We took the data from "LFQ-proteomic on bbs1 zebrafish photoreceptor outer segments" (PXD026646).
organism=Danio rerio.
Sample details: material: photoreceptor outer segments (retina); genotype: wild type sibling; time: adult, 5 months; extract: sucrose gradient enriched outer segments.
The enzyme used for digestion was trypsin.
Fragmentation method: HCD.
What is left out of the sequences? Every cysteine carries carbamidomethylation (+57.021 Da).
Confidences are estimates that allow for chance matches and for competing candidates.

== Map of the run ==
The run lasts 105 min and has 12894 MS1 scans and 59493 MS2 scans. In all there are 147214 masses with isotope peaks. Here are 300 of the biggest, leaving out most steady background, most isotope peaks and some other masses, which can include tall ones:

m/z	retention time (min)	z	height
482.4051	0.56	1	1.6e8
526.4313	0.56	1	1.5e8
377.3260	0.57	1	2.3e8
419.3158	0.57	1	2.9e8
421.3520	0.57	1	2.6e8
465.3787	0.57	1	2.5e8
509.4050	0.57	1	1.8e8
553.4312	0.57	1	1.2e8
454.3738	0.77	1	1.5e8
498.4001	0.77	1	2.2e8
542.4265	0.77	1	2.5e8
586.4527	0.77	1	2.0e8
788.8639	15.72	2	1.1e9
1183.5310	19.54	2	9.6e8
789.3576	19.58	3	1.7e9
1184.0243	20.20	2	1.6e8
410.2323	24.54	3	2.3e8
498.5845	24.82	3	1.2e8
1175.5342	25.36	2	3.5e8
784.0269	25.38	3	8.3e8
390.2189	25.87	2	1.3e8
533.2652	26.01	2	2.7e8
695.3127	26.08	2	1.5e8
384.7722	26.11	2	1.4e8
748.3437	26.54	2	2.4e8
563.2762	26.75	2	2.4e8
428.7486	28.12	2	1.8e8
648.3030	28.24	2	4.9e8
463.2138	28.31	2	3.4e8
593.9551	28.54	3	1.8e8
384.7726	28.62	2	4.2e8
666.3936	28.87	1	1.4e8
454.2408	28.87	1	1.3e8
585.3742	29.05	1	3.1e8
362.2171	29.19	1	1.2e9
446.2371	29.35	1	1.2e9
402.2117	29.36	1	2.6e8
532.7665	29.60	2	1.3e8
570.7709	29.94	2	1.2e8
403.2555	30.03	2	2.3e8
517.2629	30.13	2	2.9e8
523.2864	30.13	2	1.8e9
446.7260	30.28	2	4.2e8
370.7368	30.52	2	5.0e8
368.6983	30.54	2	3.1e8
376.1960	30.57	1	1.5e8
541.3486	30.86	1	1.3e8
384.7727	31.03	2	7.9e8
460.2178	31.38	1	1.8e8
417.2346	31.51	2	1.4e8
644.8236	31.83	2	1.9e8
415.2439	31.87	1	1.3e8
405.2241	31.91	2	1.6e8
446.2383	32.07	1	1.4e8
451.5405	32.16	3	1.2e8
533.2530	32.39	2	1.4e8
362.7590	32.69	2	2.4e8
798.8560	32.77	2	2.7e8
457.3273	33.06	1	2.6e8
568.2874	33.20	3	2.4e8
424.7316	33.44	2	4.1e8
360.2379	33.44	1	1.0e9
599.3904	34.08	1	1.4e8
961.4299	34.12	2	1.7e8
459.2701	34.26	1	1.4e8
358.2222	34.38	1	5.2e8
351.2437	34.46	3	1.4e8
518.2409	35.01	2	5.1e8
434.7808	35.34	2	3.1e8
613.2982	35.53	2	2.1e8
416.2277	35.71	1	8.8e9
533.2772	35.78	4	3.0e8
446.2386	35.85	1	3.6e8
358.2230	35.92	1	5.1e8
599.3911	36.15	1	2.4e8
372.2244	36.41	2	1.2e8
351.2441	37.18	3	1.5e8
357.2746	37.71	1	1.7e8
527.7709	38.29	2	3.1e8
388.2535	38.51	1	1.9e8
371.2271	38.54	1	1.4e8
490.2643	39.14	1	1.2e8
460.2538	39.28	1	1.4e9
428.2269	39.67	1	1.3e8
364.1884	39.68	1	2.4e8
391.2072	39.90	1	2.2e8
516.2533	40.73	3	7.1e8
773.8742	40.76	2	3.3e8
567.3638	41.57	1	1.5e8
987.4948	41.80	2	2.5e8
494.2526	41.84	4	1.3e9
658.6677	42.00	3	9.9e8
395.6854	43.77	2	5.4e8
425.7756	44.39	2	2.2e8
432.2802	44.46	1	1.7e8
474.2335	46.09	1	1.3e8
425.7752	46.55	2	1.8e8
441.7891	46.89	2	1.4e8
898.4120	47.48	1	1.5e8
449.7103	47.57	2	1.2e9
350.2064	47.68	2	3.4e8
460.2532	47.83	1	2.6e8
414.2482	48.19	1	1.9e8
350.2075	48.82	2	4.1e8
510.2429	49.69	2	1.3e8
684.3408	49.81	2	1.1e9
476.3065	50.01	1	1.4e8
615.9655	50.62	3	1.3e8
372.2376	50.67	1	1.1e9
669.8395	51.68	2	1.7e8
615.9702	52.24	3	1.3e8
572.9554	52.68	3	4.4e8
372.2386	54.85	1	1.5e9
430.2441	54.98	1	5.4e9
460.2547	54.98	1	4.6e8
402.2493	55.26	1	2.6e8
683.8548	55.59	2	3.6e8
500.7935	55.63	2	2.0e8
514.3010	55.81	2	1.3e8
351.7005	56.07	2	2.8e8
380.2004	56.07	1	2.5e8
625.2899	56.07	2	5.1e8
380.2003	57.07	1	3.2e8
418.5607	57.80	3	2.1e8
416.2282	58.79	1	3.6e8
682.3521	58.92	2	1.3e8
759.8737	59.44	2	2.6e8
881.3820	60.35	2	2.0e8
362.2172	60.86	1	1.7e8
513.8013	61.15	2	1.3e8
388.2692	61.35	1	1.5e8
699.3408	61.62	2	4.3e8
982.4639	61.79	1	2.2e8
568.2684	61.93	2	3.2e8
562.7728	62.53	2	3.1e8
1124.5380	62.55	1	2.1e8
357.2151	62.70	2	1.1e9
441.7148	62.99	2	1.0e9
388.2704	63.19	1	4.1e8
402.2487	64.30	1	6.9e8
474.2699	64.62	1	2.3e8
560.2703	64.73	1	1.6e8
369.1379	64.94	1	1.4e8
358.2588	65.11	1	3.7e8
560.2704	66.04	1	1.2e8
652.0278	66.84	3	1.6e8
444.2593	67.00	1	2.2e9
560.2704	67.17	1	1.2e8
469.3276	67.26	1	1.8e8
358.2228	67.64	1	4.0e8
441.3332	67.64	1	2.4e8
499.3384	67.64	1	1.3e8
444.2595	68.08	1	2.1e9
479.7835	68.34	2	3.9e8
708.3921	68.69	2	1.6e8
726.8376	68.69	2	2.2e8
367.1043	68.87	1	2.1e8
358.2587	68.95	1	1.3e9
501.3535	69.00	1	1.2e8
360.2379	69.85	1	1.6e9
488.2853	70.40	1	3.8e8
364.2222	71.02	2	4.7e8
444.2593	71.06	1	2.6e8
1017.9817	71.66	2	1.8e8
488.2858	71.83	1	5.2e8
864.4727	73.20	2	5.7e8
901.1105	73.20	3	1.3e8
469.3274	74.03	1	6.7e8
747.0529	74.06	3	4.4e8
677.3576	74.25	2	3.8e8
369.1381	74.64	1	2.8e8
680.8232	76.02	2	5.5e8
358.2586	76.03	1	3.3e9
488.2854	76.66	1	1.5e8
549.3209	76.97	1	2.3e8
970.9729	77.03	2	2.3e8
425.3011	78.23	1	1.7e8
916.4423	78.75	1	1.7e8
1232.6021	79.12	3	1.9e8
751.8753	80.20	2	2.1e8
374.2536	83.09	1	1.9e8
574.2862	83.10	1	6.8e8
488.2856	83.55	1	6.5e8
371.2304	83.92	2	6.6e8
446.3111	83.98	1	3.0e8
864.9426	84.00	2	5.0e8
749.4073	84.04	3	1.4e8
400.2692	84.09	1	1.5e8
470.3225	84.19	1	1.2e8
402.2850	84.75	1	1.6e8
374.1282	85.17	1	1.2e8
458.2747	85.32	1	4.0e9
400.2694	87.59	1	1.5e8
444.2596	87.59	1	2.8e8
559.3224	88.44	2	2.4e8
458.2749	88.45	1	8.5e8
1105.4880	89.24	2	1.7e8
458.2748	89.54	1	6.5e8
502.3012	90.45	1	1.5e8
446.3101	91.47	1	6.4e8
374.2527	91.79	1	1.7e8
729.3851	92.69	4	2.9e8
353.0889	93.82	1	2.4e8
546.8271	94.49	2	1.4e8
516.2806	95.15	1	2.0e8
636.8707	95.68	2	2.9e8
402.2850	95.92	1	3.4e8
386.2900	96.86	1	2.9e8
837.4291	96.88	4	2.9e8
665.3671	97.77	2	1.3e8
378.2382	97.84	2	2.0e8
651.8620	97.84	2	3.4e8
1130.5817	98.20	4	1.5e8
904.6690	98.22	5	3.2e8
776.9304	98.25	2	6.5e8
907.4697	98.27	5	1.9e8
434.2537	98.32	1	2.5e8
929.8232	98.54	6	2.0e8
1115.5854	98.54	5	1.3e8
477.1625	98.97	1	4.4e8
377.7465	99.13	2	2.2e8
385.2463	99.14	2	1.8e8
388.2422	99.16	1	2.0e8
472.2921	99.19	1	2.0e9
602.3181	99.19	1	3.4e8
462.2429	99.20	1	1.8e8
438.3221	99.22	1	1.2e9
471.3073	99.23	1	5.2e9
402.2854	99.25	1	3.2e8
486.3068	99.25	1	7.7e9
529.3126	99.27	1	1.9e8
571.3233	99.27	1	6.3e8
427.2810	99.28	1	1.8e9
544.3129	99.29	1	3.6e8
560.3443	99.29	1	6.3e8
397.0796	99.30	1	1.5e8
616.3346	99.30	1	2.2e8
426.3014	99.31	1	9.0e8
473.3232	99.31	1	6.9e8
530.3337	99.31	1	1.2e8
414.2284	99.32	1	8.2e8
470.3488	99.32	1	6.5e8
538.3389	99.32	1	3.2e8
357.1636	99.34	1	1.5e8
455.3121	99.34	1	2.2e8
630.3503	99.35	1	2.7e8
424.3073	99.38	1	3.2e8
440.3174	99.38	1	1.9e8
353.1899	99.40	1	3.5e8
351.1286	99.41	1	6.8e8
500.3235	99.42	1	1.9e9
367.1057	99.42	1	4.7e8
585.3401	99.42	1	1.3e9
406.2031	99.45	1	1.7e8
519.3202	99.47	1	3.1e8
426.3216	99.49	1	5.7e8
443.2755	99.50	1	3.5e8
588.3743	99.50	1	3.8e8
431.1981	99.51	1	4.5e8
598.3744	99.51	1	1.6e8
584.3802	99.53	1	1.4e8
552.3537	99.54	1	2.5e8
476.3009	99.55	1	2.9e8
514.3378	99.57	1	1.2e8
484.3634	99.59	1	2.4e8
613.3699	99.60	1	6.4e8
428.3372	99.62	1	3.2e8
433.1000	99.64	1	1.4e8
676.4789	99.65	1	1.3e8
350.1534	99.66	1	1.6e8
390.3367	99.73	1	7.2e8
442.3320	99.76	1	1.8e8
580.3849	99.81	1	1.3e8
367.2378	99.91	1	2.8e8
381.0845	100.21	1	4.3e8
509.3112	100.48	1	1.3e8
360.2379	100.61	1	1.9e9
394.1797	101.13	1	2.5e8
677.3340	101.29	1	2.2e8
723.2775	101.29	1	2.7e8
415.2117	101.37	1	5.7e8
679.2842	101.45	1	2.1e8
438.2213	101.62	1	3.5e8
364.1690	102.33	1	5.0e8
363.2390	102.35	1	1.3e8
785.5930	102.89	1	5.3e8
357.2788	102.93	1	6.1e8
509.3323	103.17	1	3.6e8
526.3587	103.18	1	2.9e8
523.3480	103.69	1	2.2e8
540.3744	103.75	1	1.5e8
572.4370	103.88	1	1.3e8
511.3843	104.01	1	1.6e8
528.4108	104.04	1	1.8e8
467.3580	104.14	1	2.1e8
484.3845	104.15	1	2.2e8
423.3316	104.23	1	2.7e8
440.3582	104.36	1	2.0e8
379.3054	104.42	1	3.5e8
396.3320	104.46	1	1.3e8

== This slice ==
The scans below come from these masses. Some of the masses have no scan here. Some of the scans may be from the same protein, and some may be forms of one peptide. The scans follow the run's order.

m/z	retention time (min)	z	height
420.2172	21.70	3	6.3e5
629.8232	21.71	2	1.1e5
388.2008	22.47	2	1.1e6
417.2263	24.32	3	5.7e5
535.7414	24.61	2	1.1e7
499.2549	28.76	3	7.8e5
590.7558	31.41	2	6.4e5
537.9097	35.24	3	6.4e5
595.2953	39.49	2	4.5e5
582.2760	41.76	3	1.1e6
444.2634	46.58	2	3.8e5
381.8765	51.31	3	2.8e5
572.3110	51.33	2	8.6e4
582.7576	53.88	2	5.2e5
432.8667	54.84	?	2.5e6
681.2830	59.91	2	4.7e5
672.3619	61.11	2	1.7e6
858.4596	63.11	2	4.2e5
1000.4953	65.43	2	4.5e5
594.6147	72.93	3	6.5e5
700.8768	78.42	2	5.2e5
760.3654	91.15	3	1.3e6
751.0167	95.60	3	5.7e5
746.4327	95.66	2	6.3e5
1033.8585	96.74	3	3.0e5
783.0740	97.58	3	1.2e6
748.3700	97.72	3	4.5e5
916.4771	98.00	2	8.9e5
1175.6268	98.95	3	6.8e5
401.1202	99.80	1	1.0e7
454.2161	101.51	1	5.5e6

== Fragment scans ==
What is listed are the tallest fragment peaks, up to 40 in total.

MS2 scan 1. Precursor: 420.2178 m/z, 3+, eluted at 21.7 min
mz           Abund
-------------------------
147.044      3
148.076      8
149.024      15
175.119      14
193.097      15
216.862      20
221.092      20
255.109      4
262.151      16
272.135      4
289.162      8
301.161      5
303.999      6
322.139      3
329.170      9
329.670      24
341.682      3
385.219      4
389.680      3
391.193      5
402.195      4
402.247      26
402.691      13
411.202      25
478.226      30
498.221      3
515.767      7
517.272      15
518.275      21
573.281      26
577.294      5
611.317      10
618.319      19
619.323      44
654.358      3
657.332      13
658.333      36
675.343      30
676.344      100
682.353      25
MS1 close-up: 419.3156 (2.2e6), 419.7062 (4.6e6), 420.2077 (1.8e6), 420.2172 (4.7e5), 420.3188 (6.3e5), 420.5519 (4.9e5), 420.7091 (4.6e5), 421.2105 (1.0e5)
Peak annotations: 175.119 (y1); 262.151 (y2); 391.193 (y3); 478.226 (y4); 577.294 (y5); 515.767 (y9(2+)); 573.281 (y10(2+)); 385.219 (b3); 611.317 (b5); 682.353 (b6); 341.682 (b6(2+)); 654.358 (a6)
Likeliest peptide: IDRPEAVSESR (0.99)
Protein: Small COPII coat GTPase SAR1B (sar1aa, A0AC58GZD6)
Probable second peptide in the scan: YGTDLNR (2+, m/z 419.71): 221.092 (b2); 289.162 (y2); 322.139 (b3); 402.247 (y3); 517.272 (y4); 618.319 (y5); 675.343 (y6)

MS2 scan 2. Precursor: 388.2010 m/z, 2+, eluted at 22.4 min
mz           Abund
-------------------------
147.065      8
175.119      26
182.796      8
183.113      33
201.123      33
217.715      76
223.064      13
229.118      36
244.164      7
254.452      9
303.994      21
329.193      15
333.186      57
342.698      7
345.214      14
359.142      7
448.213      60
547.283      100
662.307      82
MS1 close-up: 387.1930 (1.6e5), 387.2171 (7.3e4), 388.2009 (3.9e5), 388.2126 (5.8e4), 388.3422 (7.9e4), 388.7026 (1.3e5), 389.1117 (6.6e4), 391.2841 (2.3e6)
Peak annotations: 175.119 (y1); 333.186 (y3); 448.213 (y4); 547.283 (y5); 662.307 (y6); 229.118 (b2); 201.123 (a2)
Likeliest peptide: LDVDSAR (0.99)
Protein: 4-trimethylaminobutyraldehyde dehydrogenase B (aldh9a1b, Q802W2)

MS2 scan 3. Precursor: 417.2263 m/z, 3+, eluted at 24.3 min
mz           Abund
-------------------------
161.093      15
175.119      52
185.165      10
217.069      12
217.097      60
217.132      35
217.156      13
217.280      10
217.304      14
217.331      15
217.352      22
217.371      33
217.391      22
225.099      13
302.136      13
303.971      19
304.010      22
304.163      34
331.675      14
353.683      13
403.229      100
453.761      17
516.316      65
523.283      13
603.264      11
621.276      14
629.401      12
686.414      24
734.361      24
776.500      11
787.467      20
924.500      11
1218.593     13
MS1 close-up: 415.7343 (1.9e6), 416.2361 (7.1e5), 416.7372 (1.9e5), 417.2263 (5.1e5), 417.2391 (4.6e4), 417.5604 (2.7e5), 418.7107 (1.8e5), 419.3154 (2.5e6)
Peak annotations: 175.119 (y1); 304.163 (y2); 403.229 (y3); 516.316 (y4); 629.401 (y5); 686.414 (y6); 787.467 (y7); 621.276 (b6); 734.361 (b7); 453.761 (y8-H2O(2+)); 603.264 (b6-H2O); 302.136 (b6-H2O(2+)); 161.093 (a2); 225.099 (int SH)
Likeliest peptide: TSHHTGLIVER (0.99)
Protein: Uncharacterized protein si:ch211-14i3.2 (si:ch211-14i3.2, A0AC58GSK0)

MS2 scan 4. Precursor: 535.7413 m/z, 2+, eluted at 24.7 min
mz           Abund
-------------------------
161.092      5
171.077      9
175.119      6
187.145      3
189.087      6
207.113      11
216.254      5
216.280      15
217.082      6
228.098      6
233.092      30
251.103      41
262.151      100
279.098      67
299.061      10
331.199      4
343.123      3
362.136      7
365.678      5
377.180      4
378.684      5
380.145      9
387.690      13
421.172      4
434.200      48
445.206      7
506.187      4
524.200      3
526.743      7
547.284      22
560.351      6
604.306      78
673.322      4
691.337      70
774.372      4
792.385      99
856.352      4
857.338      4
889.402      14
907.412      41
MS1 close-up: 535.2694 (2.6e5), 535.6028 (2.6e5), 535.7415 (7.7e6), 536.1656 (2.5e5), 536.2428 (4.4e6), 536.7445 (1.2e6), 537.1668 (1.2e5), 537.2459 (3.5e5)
Peak annotations: 175.119 (y1); 262.151 (y2); 377.180 (y3); 434.200 (y4); 547.284 (y5); 604.306 (y6); 691.337 (y7); 792.385 (y8); 907.412 (y9); 279.098 (b2); 380.145 (b3); 524.200 (b5); 673.322 (y7-H2O); 774.372 (y8-H2O); 387.690 (y8-H2O(2+)); 889.402 (y9-H2O); 445.206 (y9-H2O(2+)); 362.136 (b3-H2O); 506.187 (b5-H2O); 251.103 (a2); 161.092 (int TS-CO); 171.077 (int TS-H2O); 189.087 (int TS); 217.082 (int DT)
Likeliest peptide: YDTSGIGDSR (0.99)
Protein: Syntaxin-binding protein 1 (stxbp1a, A0A0R4IQM9)

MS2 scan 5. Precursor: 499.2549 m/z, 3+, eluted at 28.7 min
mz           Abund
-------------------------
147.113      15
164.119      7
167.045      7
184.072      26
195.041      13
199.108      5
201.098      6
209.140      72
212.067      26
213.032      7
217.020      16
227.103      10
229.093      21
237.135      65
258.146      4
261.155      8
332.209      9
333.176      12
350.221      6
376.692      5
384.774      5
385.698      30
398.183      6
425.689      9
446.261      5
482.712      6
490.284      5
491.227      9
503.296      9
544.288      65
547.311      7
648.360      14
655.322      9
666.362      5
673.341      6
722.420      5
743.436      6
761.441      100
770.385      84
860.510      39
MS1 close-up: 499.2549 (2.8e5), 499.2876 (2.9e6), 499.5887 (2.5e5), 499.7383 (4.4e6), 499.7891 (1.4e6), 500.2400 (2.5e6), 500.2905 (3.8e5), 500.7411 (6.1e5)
Peak annotations: 503.296 (y4); 666.362 (y5)
Likeliest peptide: ERVSEQTYQLSR (0.60)
Protein: Syntaxin-binding protein 1 (stxbp1a, A0A0R4IQM9), if the peptide is right

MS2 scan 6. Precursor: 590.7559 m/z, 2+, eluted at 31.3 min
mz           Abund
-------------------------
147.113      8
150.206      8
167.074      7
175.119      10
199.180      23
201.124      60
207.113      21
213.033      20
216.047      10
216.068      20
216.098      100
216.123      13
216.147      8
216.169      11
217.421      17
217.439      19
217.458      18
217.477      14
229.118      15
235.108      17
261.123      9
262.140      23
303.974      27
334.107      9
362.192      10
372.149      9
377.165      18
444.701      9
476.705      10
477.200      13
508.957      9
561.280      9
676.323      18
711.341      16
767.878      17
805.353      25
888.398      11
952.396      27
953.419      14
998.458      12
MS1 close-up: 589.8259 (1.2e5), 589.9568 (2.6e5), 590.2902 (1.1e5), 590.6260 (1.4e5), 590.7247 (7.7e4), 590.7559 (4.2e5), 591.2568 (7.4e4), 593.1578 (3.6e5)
Peak annotations: 147.113 (y1); 262.140 (y2); 377.165 (y3); 561.280 (y5); 676.323 (y6); 805.353 (y7); 952.396 (y8); 476.705 (y8(2+)); 229.118 (b2); 888.398 (y8-CH4SO); 444.701 (y8-CH4SO(2+)); 201.124 (a2)
Likeliest peptide: DIM[Oxidation]EDAIDDK (0.99)
Protein: Syntaxin-binding protein 1 (stxbp1a, A0A0R4IQM9)

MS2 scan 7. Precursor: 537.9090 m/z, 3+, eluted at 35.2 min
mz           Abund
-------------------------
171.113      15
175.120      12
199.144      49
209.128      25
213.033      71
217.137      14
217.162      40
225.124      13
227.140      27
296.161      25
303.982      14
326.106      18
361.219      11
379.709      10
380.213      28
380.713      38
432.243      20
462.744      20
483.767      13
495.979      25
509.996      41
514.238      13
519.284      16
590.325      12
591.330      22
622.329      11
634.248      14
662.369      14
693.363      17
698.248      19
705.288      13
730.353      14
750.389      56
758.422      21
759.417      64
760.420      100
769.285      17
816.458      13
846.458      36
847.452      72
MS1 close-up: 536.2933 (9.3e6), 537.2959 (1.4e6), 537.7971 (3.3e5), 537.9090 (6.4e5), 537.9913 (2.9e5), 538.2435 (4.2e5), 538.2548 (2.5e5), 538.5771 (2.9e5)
Peak annotations: 698.248 (y5); 769.285 (y6); 730.353 (b6); 634.248 (y5-CH4SO); 705.288 (y6-CH4SO)
Likeliest peptide: YSTHLQLAEDCM[Oxidation]K (0.90)
Protein: Syntaxin-binding protein 1 (stxbp1a, A0A0R4IQM9)

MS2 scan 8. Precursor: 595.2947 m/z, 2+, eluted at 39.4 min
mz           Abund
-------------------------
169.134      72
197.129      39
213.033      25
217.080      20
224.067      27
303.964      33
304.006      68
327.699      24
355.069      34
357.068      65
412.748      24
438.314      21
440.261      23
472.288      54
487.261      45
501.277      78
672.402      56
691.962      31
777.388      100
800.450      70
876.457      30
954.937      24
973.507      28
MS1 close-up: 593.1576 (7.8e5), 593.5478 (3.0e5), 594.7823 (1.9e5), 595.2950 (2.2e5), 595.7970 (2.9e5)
Peak annotations: 501.277 (y5); 777.388 (y7); 876.457 (y8); 973.507 (y9); 487.261 (y9(2+)); 217.080 (b2)
Likeliest peptide: SEPVFEPATGR (0.90)
Protein: 4-trimethylaminobutyraldehyde dehydrogenase B (aldh9a1b, Q802W2)

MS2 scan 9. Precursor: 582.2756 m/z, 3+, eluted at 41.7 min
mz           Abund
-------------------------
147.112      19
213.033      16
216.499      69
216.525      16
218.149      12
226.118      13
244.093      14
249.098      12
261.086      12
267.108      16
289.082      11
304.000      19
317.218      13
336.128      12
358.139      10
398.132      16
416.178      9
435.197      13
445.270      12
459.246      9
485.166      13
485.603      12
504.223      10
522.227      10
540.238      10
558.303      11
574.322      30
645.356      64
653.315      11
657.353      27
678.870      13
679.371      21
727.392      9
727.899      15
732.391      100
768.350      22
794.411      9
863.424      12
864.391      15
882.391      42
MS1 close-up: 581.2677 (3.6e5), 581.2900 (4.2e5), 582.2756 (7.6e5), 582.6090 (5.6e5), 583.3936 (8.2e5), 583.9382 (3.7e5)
Peak annotations: 147.112 (y1); 218.149 (y2); 317.218 (y3); 445.270 (y4); 574.322 (y5); 645.356 (y6); 732.391 (y7); 863.424 (y8); 267.108 (b2); 540.238 (b5); 768.350 (b7); 882.391 (b8); 249.098 (b2-H2O); 336.128 (b3-H2O); 435.197 (b4-H2O); 522.227 (b5-H2O); 864.391 (b8-H2O); 416.178 (int SAEQ)
Likeliest peptide: EHSVSLDNMSAEQVAK (0.99)
Protein: NADH dehydrogenase [ubiquinone] 1 alpha subcomplex subunit 2 (ndufa2, Q4VBI5)

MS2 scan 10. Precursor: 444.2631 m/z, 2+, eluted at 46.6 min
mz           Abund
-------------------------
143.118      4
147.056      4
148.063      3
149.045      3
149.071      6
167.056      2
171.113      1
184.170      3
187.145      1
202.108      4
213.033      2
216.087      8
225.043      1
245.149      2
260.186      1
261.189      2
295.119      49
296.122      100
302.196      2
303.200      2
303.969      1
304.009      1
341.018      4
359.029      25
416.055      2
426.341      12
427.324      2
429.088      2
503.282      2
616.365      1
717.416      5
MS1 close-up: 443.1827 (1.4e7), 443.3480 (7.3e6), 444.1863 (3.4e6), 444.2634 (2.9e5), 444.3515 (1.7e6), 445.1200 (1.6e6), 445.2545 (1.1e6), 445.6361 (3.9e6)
Peak annotations: 503.282 (y5); 616.365 (y6); 717.416 (y7); 171.113 (b2); 143.118 (a2)
Likeliest peptide: AVTLELGGK (0.90)
Protein: 4-trimethylaminobutyraldehyde dehydrogenase B (aldh9a1b, Q802W2)

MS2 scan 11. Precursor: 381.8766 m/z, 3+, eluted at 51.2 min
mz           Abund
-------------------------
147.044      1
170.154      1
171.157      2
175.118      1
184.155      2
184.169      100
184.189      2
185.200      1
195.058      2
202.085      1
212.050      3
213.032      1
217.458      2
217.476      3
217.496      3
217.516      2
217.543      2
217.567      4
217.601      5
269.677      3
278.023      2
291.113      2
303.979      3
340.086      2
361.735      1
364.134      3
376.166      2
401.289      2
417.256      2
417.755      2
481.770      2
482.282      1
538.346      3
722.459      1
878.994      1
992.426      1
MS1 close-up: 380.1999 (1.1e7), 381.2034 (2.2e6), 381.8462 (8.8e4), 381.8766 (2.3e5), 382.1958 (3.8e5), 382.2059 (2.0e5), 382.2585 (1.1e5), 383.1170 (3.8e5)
Peak annotations: 175.118 (y1); 401.289 (y3); 538.346 (y4); 269.677 (y4(2+)); 722.459 (y6); 361.735 (y6(2+)); 417.256 (y7-H2O(2+)); 481.770 (y8-H2O(2+)); 417.755 (y7-H2O(2+)+i)
Likeliest peptide: YEEAIHLIR (0.90)
Protein: Protein tyrosine phosphatase 4A3b (ptp4a3b, E7FA22)

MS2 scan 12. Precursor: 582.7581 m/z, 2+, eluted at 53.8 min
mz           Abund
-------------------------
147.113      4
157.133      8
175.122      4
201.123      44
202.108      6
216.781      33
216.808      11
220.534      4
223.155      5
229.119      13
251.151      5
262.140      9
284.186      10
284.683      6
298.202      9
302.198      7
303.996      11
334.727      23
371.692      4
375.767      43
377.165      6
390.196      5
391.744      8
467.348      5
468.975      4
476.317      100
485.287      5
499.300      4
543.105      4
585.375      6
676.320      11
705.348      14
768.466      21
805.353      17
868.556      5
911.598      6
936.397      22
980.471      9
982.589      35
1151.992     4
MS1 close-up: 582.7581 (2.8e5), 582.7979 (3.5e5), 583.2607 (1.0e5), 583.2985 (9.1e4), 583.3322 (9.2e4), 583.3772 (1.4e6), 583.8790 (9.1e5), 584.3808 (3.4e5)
Compared with scan 6, the neutral mass is about 16.00 Da lighter. Recurring here: scan 6's b2, y1, y2, y3, y6 and y7. Shifted by that mass: scan 6's y8 to 936.397.
Peak annotations: 147.113 (y1); 262.140 (y2); 377.165 (y3); 676.320 (y6); 805.353 (y7); 936.397 (y8); 229.119 (b2); 201.123 (a2)
Likeliest peptide: DIMEDAIDDK (0.99)
Protein: Syntaxin-binding protein 1 (stxbp1a, A0A0R4IQM9)

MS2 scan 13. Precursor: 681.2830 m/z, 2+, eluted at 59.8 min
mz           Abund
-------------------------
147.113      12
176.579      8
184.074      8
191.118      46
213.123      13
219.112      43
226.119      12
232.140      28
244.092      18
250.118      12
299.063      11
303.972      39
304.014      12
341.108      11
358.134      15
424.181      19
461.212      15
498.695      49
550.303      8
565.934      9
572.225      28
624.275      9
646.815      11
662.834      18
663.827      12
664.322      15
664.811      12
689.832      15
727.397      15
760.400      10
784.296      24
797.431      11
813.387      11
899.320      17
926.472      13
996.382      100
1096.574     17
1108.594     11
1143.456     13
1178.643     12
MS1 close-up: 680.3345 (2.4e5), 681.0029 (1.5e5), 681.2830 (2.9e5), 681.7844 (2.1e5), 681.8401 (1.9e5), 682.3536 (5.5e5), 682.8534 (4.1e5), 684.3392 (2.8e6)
Peak annotations: 232.140 (y2); 461.212 (y5); 624.275 (y6); 784.296 (y7); 899.320 (y8); 996.382 (y9); 498.695 (y9(2+)); 1143.456 (y10); 572.225 (y10(2+)); 219.112 (b2); 191.118 (a2)
Likeliest peptide: AFFPDCYGGDGR (0.99)
Protein: Vesicular inhibitory amino acid transporter (slc32a1, A1L1T3)

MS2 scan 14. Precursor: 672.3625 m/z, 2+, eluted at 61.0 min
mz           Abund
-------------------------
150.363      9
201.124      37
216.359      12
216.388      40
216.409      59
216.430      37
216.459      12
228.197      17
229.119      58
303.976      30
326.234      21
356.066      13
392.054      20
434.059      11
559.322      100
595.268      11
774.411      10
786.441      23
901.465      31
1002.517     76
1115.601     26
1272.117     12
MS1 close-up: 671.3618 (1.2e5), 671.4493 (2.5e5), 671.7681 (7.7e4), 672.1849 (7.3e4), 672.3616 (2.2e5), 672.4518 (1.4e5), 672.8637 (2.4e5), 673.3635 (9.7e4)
Peak annotations: 559.322 (y5); 786.441 (y7); 901.465 (y8); 1002.517 (y9); 1115.601 (y10); 229.119 (b2); 201.124 (a2)
Likeliest peptide: EVITDNLPSSIR (0.90)
Protein: Vesicular inhibitory amino acid transporter (slc32a1, A1L1T3)

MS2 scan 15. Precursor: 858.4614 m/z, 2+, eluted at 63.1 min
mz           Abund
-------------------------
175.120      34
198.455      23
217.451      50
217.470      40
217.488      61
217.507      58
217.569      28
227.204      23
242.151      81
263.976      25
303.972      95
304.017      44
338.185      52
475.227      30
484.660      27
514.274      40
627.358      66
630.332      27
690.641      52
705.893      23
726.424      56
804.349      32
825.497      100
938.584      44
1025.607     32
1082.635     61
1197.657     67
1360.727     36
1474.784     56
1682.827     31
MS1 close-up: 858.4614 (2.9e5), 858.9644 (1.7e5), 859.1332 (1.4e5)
Peak annotations: 175.120 (y1); 514.274 (y4); 627.358 (y5); 726.424 (y6); 825.497 (y7); 938.584 (y8); 1025.607 (y9); 1082.635 (y10); 1197.657 (y11); 1360.727 (y12); 1474.784 (y13); 242.151 (b2); 338.185 (b3-H2O)
Likeliest peptide: LQNYDGSIVVIQNPR (0.99)
Protein: Cell adhesion molecule 4 isoform X1 (cadm4, A0AC58HGB3)

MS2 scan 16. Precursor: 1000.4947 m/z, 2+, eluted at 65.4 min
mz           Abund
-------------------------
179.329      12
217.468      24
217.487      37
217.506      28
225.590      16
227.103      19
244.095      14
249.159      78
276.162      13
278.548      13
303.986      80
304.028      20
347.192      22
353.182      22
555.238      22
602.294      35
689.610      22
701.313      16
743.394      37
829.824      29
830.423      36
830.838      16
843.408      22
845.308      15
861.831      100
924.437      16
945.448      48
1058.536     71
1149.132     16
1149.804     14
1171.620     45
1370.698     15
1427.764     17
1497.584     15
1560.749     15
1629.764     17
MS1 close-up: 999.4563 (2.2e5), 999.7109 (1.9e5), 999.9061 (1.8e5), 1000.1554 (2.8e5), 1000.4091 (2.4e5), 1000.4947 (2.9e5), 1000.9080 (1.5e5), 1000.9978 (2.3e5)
Peak annotations: 347.192 (y3); 743.394 (y7); 830.423 (y8); 945.448 (y9); 1058.536 (y10); 1171.620 (y11); 1370.698 (y13); 1427.764 (y14); 1629.764 (y16); 701.313 (b7); 353.182 (b3-H2O); 555.238 (b5-H2O); 924.437 (b9-H2O)
Likeliest peptide: ELQDSGAQILDSPAEVAEK (0.99)
Protein: 3-hydroxyisobutyrate dehydrogenase (hibadha, Q6DC72)

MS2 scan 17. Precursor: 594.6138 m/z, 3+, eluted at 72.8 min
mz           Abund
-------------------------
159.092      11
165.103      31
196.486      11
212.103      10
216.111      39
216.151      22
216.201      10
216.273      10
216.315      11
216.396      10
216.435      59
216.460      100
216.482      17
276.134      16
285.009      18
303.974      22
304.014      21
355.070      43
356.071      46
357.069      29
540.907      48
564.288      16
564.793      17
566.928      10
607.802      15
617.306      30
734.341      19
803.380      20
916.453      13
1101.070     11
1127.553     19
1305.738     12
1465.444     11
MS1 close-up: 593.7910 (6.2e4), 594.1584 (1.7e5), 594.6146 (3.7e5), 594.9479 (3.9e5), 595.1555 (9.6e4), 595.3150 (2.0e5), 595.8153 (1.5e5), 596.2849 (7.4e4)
Peak annotations: 617.306 (y5); 803.380 (y6); 916.453 (y7); 1127.553 (y9); 564.288 (y9(2+)); 607.802 (y10(2+)); 276.134 (b2); 159.092 (immonium W); 564.793 (y9(2+)+i)
Likeliest peptide: FQEYSPNLWGHEFK (0.90)
Protein: Ephrin-B3 (efnb3b, Q90Z31)

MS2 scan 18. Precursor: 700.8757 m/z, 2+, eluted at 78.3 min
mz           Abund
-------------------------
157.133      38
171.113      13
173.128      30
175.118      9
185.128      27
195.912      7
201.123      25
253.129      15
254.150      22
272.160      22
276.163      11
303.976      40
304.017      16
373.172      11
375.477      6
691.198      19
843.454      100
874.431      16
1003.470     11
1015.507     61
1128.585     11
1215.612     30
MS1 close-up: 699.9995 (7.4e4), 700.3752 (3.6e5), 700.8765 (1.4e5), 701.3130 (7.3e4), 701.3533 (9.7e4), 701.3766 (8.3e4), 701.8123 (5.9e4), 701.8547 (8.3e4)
Peak annotations: 175.118 (y1); 276.163 (y2); 843.454 (y7); 1015.507 (y9); 1128.585 (y10); 1215.612 (y11); 185.128 (b2); 272.160 (b3); 254.150 (b3-H2O); 157.133 (a2); 171.113 (int IG); 173.128 (int IS-CO); 201.123 (int IS); 373.172 (int SIGD)
Likeliest peptide: AISIGDPLLDETR with an M+1 precursor (0.99)
Protein: 4-trimethylaminobutyraldehyde dehydrogenase B (aldh9a1b, Q802W2)

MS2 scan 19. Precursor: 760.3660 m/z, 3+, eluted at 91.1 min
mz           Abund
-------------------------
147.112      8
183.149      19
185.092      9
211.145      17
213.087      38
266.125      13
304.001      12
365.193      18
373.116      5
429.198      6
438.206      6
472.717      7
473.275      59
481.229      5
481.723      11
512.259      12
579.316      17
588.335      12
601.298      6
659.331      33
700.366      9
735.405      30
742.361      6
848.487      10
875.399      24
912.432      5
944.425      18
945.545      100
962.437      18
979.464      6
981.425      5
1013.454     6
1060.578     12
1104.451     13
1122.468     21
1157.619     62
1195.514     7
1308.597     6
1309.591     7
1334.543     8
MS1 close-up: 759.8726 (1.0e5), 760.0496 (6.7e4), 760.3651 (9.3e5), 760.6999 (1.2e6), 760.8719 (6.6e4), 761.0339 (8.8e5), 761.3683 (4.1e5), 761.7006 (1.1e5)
Peak annotations: 147.112 (y1); 588.335 (y5); 735.405 (y6); 848.487 (y7); 945.545 (y8); 473.275 (y8(2+)); 1157.619 (y10); 579.316 (y10(2+)); 266.125 (b3); 365.193 (b4); 512.259 (b5); 659.331 (b6); 875.399 (b8); 438.206 (b8(2+)); 962.437 (b9); 481.723 (b9(2+)); 1122.468 (b10); 1334.543 (b12); 742.361 (b7-H2O); 429.198 (b8-H2O(2+)); 944.425 (b9-H2O); 472.717 (b9-H2O(2+)); 1104.451 (b10-H2O); 183.149 (int PL-CO); 185.092 (int PD-CO); 211.145 (int PL); 213.087 (int PD); 373.116 (int CPD); 601.298 (int PLFNE); 700.366 (int PLFNEV)
Likeliest peptide: GAHVFFTDSCPDPLFNEVVK (0.99)
Protein: Syntaxin-binding protein 1 (stxbp1a, A0A0R4IQM9)

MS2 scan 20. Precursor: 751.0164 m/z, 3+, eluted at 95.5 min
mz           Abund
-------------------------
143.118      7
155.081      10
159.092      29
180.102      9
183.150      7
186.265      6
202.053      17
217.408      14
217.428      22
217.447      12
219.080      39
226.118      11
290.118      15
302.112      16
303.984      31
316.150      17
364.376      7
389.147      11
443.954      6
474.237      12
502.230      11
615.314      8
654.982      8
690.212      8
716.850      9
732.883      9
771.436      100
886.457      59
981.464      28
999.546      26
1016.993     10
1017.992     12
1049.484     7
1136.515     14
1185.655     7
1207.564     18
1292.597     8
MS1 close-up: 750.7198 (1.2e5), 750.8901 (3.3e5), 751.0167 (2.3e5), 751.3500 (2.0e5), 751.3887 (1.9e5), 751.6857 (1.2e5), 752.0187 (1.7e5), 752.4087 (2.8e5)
Peak annotations: 1049.484 (y9); 1136.515 (y10); 1207.564 (y11); 981.464 (y17(2+)); 1016.993 (y18(2+)); 219.080 (b2); 290.118 (b3); 155.081 (b2-CH4SO); 226.118 (b3-CH4SO); 316.150 (int DSI); 159.092 (immonium W)
Likeliest peptide: AM[Oxidation]APTWEQLASSFEHSDSIK (0.90)
Protein: Thioredoxin domain-containing protein 5 (txndc5, F1R184)

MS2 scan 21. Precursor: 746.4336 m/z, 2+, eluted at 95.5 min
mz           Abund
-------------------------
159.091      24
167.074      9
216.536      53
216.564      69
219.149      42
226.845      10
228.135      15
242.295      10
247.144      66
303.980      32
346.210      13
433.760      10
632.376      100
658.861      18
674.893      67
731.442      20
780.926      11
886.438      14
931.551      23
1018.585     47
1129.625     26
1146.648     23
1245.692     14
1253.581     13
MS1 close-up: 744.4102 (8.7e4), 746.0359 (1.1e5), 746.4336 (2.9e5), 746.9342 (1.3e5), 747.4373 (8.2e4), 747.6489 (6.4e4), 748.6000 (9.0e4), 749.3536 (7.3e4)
Peak annotations: 632.376 (y5); 731.442 (y6); 931.551 (y8); 1018.585 (y9); 1146.648 (y10); 247.144 (b2); 346.210 (b3); 1129.625 (y10-NH3); 219.149 (a2); 228.135 (int VQ)
Likeliest peptide: VFVQSSIVPQFLK (0.99)
Protein: 4-trimethylaminobutyraldehyde dehydrogenase B (aldh9a1b, Q802W2)

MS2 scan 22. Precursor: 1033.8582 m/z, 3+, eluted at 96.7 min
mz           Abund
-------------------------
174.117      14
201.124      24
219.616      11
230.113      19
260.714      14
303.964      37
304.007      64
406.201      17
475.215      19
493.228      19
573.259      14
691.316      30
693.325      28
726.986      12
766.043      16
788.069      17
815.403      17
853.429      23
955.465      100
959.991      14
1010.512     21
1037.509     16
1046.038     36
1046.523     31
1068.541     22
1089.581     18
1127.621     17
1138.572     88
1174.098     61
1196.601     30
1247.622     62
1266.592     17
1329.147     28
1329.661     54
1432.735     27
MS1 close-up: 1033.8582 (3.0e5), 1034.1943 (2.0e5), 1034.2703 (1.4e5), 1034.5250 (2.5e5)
Peak annotations: 955.465 (y9); 1068.541 (y10); 1196.601 (y11); 1432.735 (y13); 959.991 (y18(2+)); 1010.512 (y19(2+)); 1046.038 (y20(2+)); 1138.572 (y22(2+)); 1174.098 (y23(2+)); 1247.622 (y24(2+)); 1329.147 (y25(2+)); 201.124 (b2); 1037.509 (y20-NH3(2+)); 493.228 (int SIEY)
Likeliest peptide: LSIEYFAGQATTLSGQHVQLPGGSFAYTR (0.90)
Protein: 4-trimethylaminobutyraldehyde dehydrogenase B (aldh9a1b, Q802W2)

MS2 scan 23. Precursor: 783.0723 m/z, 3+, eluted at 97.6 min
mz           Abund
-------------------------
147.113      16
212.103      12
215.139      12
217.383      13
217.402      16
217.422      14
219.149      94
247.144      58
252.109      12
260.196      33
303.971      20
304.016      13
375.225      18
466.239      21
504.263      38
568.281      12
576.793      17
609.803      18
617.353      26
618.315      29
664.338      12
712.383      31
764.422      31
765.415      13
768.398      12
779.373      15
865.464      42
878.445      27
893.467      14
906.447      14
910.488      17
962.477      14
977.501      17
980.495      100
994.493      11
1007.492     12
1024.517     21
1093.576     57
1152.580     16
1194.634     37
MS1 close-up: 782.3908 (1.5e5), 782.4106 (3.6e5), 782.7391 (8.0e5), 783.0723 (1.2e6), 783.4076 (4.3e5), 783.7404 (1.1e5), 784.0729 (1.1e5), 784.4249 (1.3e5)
Peak annotations: 147.113 (y1); 260.196 (y2); 375.225 (y3); 504.263 (y4); 617.353 (y5); 764.422 (y6); 865.464 (y7); 980.495 (y8); 1093.576 (y9); 1194.634 (y10); 247.144 (b2); 712.383 (b6); 910.488 (b8); 1024.517 (b9); 1152.580 (b10); 576.793 (b10(2+)); 962.477 (y8-H2O); 893.467 (b8-NH3); 1007.492 (b9-NH3); 568.281 (b10-NH3(2+)); 618.315 (b11-H2O(2+)); 977.501 (b17-H2O(2+)); 219.149 (a2); 212.103 (int NP); 215.139 (int IT); 252.109 (int HN); 466.239 (int ITHN)
Likeliest peptide: FVITHNPTNQTLDTFIEDLK with an M+1 precursor (0.99)
Protein: Protein tyrosine phosphatase 4A3b (ptp4a3b, E7FA22)

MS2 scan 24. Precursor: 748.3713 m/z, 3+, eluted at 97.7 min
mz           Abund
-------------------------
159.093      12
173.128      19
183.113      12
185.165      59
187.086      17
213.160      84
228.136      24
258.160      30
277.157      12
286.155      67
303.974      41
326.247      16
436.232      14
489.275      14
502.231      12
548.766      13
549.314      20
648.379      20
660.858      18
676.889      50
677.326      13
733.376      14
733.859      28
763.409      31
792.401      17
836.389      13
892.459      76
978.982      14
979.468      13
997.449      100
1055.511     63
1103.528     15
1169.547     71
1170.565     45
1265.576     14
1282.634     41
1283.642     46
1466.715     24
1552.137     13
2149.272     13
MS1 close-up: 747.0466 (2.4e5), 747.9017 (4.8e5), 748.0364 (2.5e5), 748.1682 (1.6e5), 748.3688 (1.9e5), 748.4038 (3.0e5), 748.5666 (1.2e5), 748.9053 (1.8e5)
Peak annotations: 997.449 (y8); 548.766 (y9(2+)); 1466.715 (y13); 733.859 (y13(2+)); 978.982 (y17(2+)); 286.155 (b2); 677.326 (b5); 258.160 (a2); 159.093 (immonium W)
Likeliest peptide: VWIYDVGELAVPHADDWTR with an M+1 precursor (0.85)
Protein: Cytoplasmic dynein 1 intermediate chain 1 isoform X1 (dync1i1a, A0AC58I1C6)

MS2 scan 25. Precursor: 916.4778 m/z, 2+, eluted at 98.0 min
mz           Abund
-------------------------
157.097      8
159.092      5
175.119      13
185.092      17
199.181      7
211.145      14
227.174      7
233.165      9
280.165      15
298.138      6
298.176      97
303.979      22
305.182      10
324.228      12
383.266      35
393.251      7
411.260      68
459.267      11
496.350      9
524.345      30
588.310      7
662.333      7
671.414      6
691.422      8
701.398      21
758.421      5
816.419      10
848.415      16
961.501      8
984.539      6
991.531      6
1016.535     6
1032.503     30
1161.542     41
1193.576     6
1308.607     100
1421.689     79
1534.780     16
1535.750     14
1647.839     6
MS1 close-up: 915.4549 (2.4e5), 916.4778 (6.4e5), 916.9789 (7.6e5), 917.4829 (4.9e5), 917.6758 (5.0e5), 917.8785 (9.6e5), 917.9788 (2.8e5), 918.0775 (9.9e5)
Peak annotations: 175.119 (y1); 459.267 (y4); 588.310 (y5); 701.398 (y6); 816.419 (y7); 1032.503 (y9); 1161.542 (y10); 1308.607 (y11); 1421.689 (y12); 1534.780 (y13); 185.092 (b2); 298.176 (b3); 411.260 (b4); 524.345 (b5); 671.414 (b6); 1016.535 (b9); 280.165 (b3-H2O); 393.251 (b4-H2O); 157.097 (a2); 383.266 (a4); 496.350 (a5); 199.181 (int LI-CO); 211.145 (int PL); 227.174 (int LI); 324.228 (int PLI)
Likeliest peptide: SPLIIFEDTDLENAVR (0.99)
Protein: 4-trimethylaminobutyraldehyde dehydrogenase B (aldh9a1b, Q802W2)

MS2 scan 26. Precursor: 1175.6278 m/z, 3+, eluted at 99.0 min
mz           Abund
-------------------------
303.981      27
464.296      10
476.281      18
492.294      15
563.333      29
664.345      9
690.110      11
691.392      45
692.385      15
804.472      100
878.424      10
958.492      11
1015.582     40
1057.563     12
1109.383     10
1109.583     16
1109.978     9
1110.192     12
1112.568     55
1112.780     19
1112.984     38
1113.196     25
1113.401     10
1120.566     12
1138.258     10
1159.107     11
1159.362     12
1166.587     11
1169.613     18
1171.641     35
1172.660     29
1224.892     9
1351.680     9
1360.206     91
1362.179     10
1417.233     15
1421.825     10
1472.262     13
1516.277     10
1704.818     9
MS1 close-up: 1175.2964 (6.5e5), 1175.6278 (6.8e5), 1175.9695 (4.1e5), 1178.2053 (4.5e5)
Peak annotations: 476.281 (y4); 1015.582 (y9); 1421.825 (y13); 1360.206 (y25(2+)); 1516.277 (y28(2+)); 492.294 (b4); 563.333 (b5); 691.392 (b6); 804.472 (b7); 1351.680 (y25-NH3(2+)); 1472.262 (y27-NH3(2+)); 464.296 (a4)
Likeliest peptide: LIQHAQIPPEDSEIITNMAHLGVPIITDSTLR with an M+2 precursor (0.60)
Protein: Syntaxin-binding protein 1 (stxbp1a, A0A0R4IQM9), if the peptide is right

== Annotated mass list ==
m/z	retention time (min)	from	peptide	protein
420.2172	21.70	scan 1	IDRPEAVSESR	sar1aa
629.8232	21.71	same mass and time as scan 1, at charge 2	IDRPEAVSESR	sar1aa
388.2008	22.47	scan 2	LDVDSAR	aldh9a1b
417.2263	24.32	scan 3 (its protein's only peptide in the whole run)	TSHHTGLIVER	si:ch211-14i3.2 (rests on one peptide)
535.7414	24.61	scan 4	YDTSGIGDSR	stxbp1a
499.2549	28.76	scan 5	ERVSEQTYQLSR (uncertain)	stxbp1a, if the peptide is right
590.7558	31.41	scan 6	DIM[Oxidation]EDAIDDK	stxbp1a
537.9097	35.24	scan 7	YSTHLQLAEDCM[Oxidation]K	stxbp1a
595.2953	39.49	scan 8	SEPVFEPATGR	aldh9a1b
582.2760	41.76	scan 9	EHSVSLDNMSAEQVAK	ndufa2
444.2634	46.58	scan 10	AVTLELGGK	aldh9a1b
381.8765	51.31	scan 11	YEEAIHLIR	ptp4a3b
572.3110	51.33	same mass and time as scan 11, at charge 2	YEEAIHLIR	ptp4a3b
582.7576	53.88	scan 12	DIMEDAIDDK	stxbp1a
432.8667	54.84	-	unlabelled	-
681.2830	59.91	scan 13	AFFPDCYGGDGR	slc32a1
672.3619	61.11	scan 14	EVITDNLPSSIR	slc32a1
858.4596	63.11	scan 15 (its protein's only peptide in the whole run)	LQNYDGSIVVIQNPR	cadm4 (rests on one peptide)
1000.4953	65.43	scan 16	ELQDSGAQILDSPAEVAEK	hibadha
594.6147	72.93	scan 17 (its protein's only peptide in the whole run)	FQEYSPNLWGHEFK	efnb3b (rests on one peptide)
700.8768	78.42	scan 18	AISIGDPLLDETR with an M+1 precursor	aldh9a1b
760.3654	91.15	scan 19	GAHVFFTDSCPDPLFNEVVK	stxbp1a
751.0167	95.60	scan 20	AM[Oxidation]APTWEQLASSFEHSDSIK	txndc5
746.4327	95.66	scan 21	VFVQSSIVPQFLK	aldh9a1b
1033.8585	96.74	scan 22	LSIEYFAGQATTLSGQHVQLPGGSFAYTR	aldh9a1b
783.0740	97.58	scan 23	FVITHNPTNQTLDTFIEDLK with an M+1 precursor	ptp4a3b
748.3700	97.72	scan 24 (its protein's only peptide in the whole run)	VWIYDVGELAVPHADDWTR with an M+1 precursor	dync1i1a (rests on one peptide)
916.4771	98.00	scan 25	SPLIIFEDTDLENAVR	aldh9a1b
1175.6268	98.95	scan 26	LIQHAQIPPEDSEIITNMAHLGVPIITDSTLR with an M+2 precursor (uncertain)	stxbp1a, if the peptide is right
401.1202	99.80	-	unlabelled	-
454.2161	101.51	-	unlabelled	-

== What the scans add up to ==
- Scans 2, 8, 10, 18, 21, 22 and 25: 7 peptides of 4-trimethylaminobutyraldehyde dehydrogenase B (aldh9a1b, Q802W2). These scans cover residues 52-62, 132-167, 274-298, 318-330 and 338-350 of its 518 residues.
- Scans 4, 6, 7, 12 and 19: 4 peptides of Syntaxin-binding protein 1 (stxbp1a, A0A0R4IQM9). These scans cover residues 101-120, 266-275, 344-356 and 484-493 of its 603 residues. Scans 5 and 26 may belong here too.
- Scans 11 and 23: 2 peptides of Protein tyrosine phosphatase 4A3b (ptp4a3b, E7FA22). These scans cover residues 19-38 and 126-134 of its 173 residues.
- Scans 13 and 14: 2 peptides of Vesicular inhibitory amino acid transporter (slc32a1, A1L1T3). These scans cover residues 373-384 and 421-432 of its 530 residues.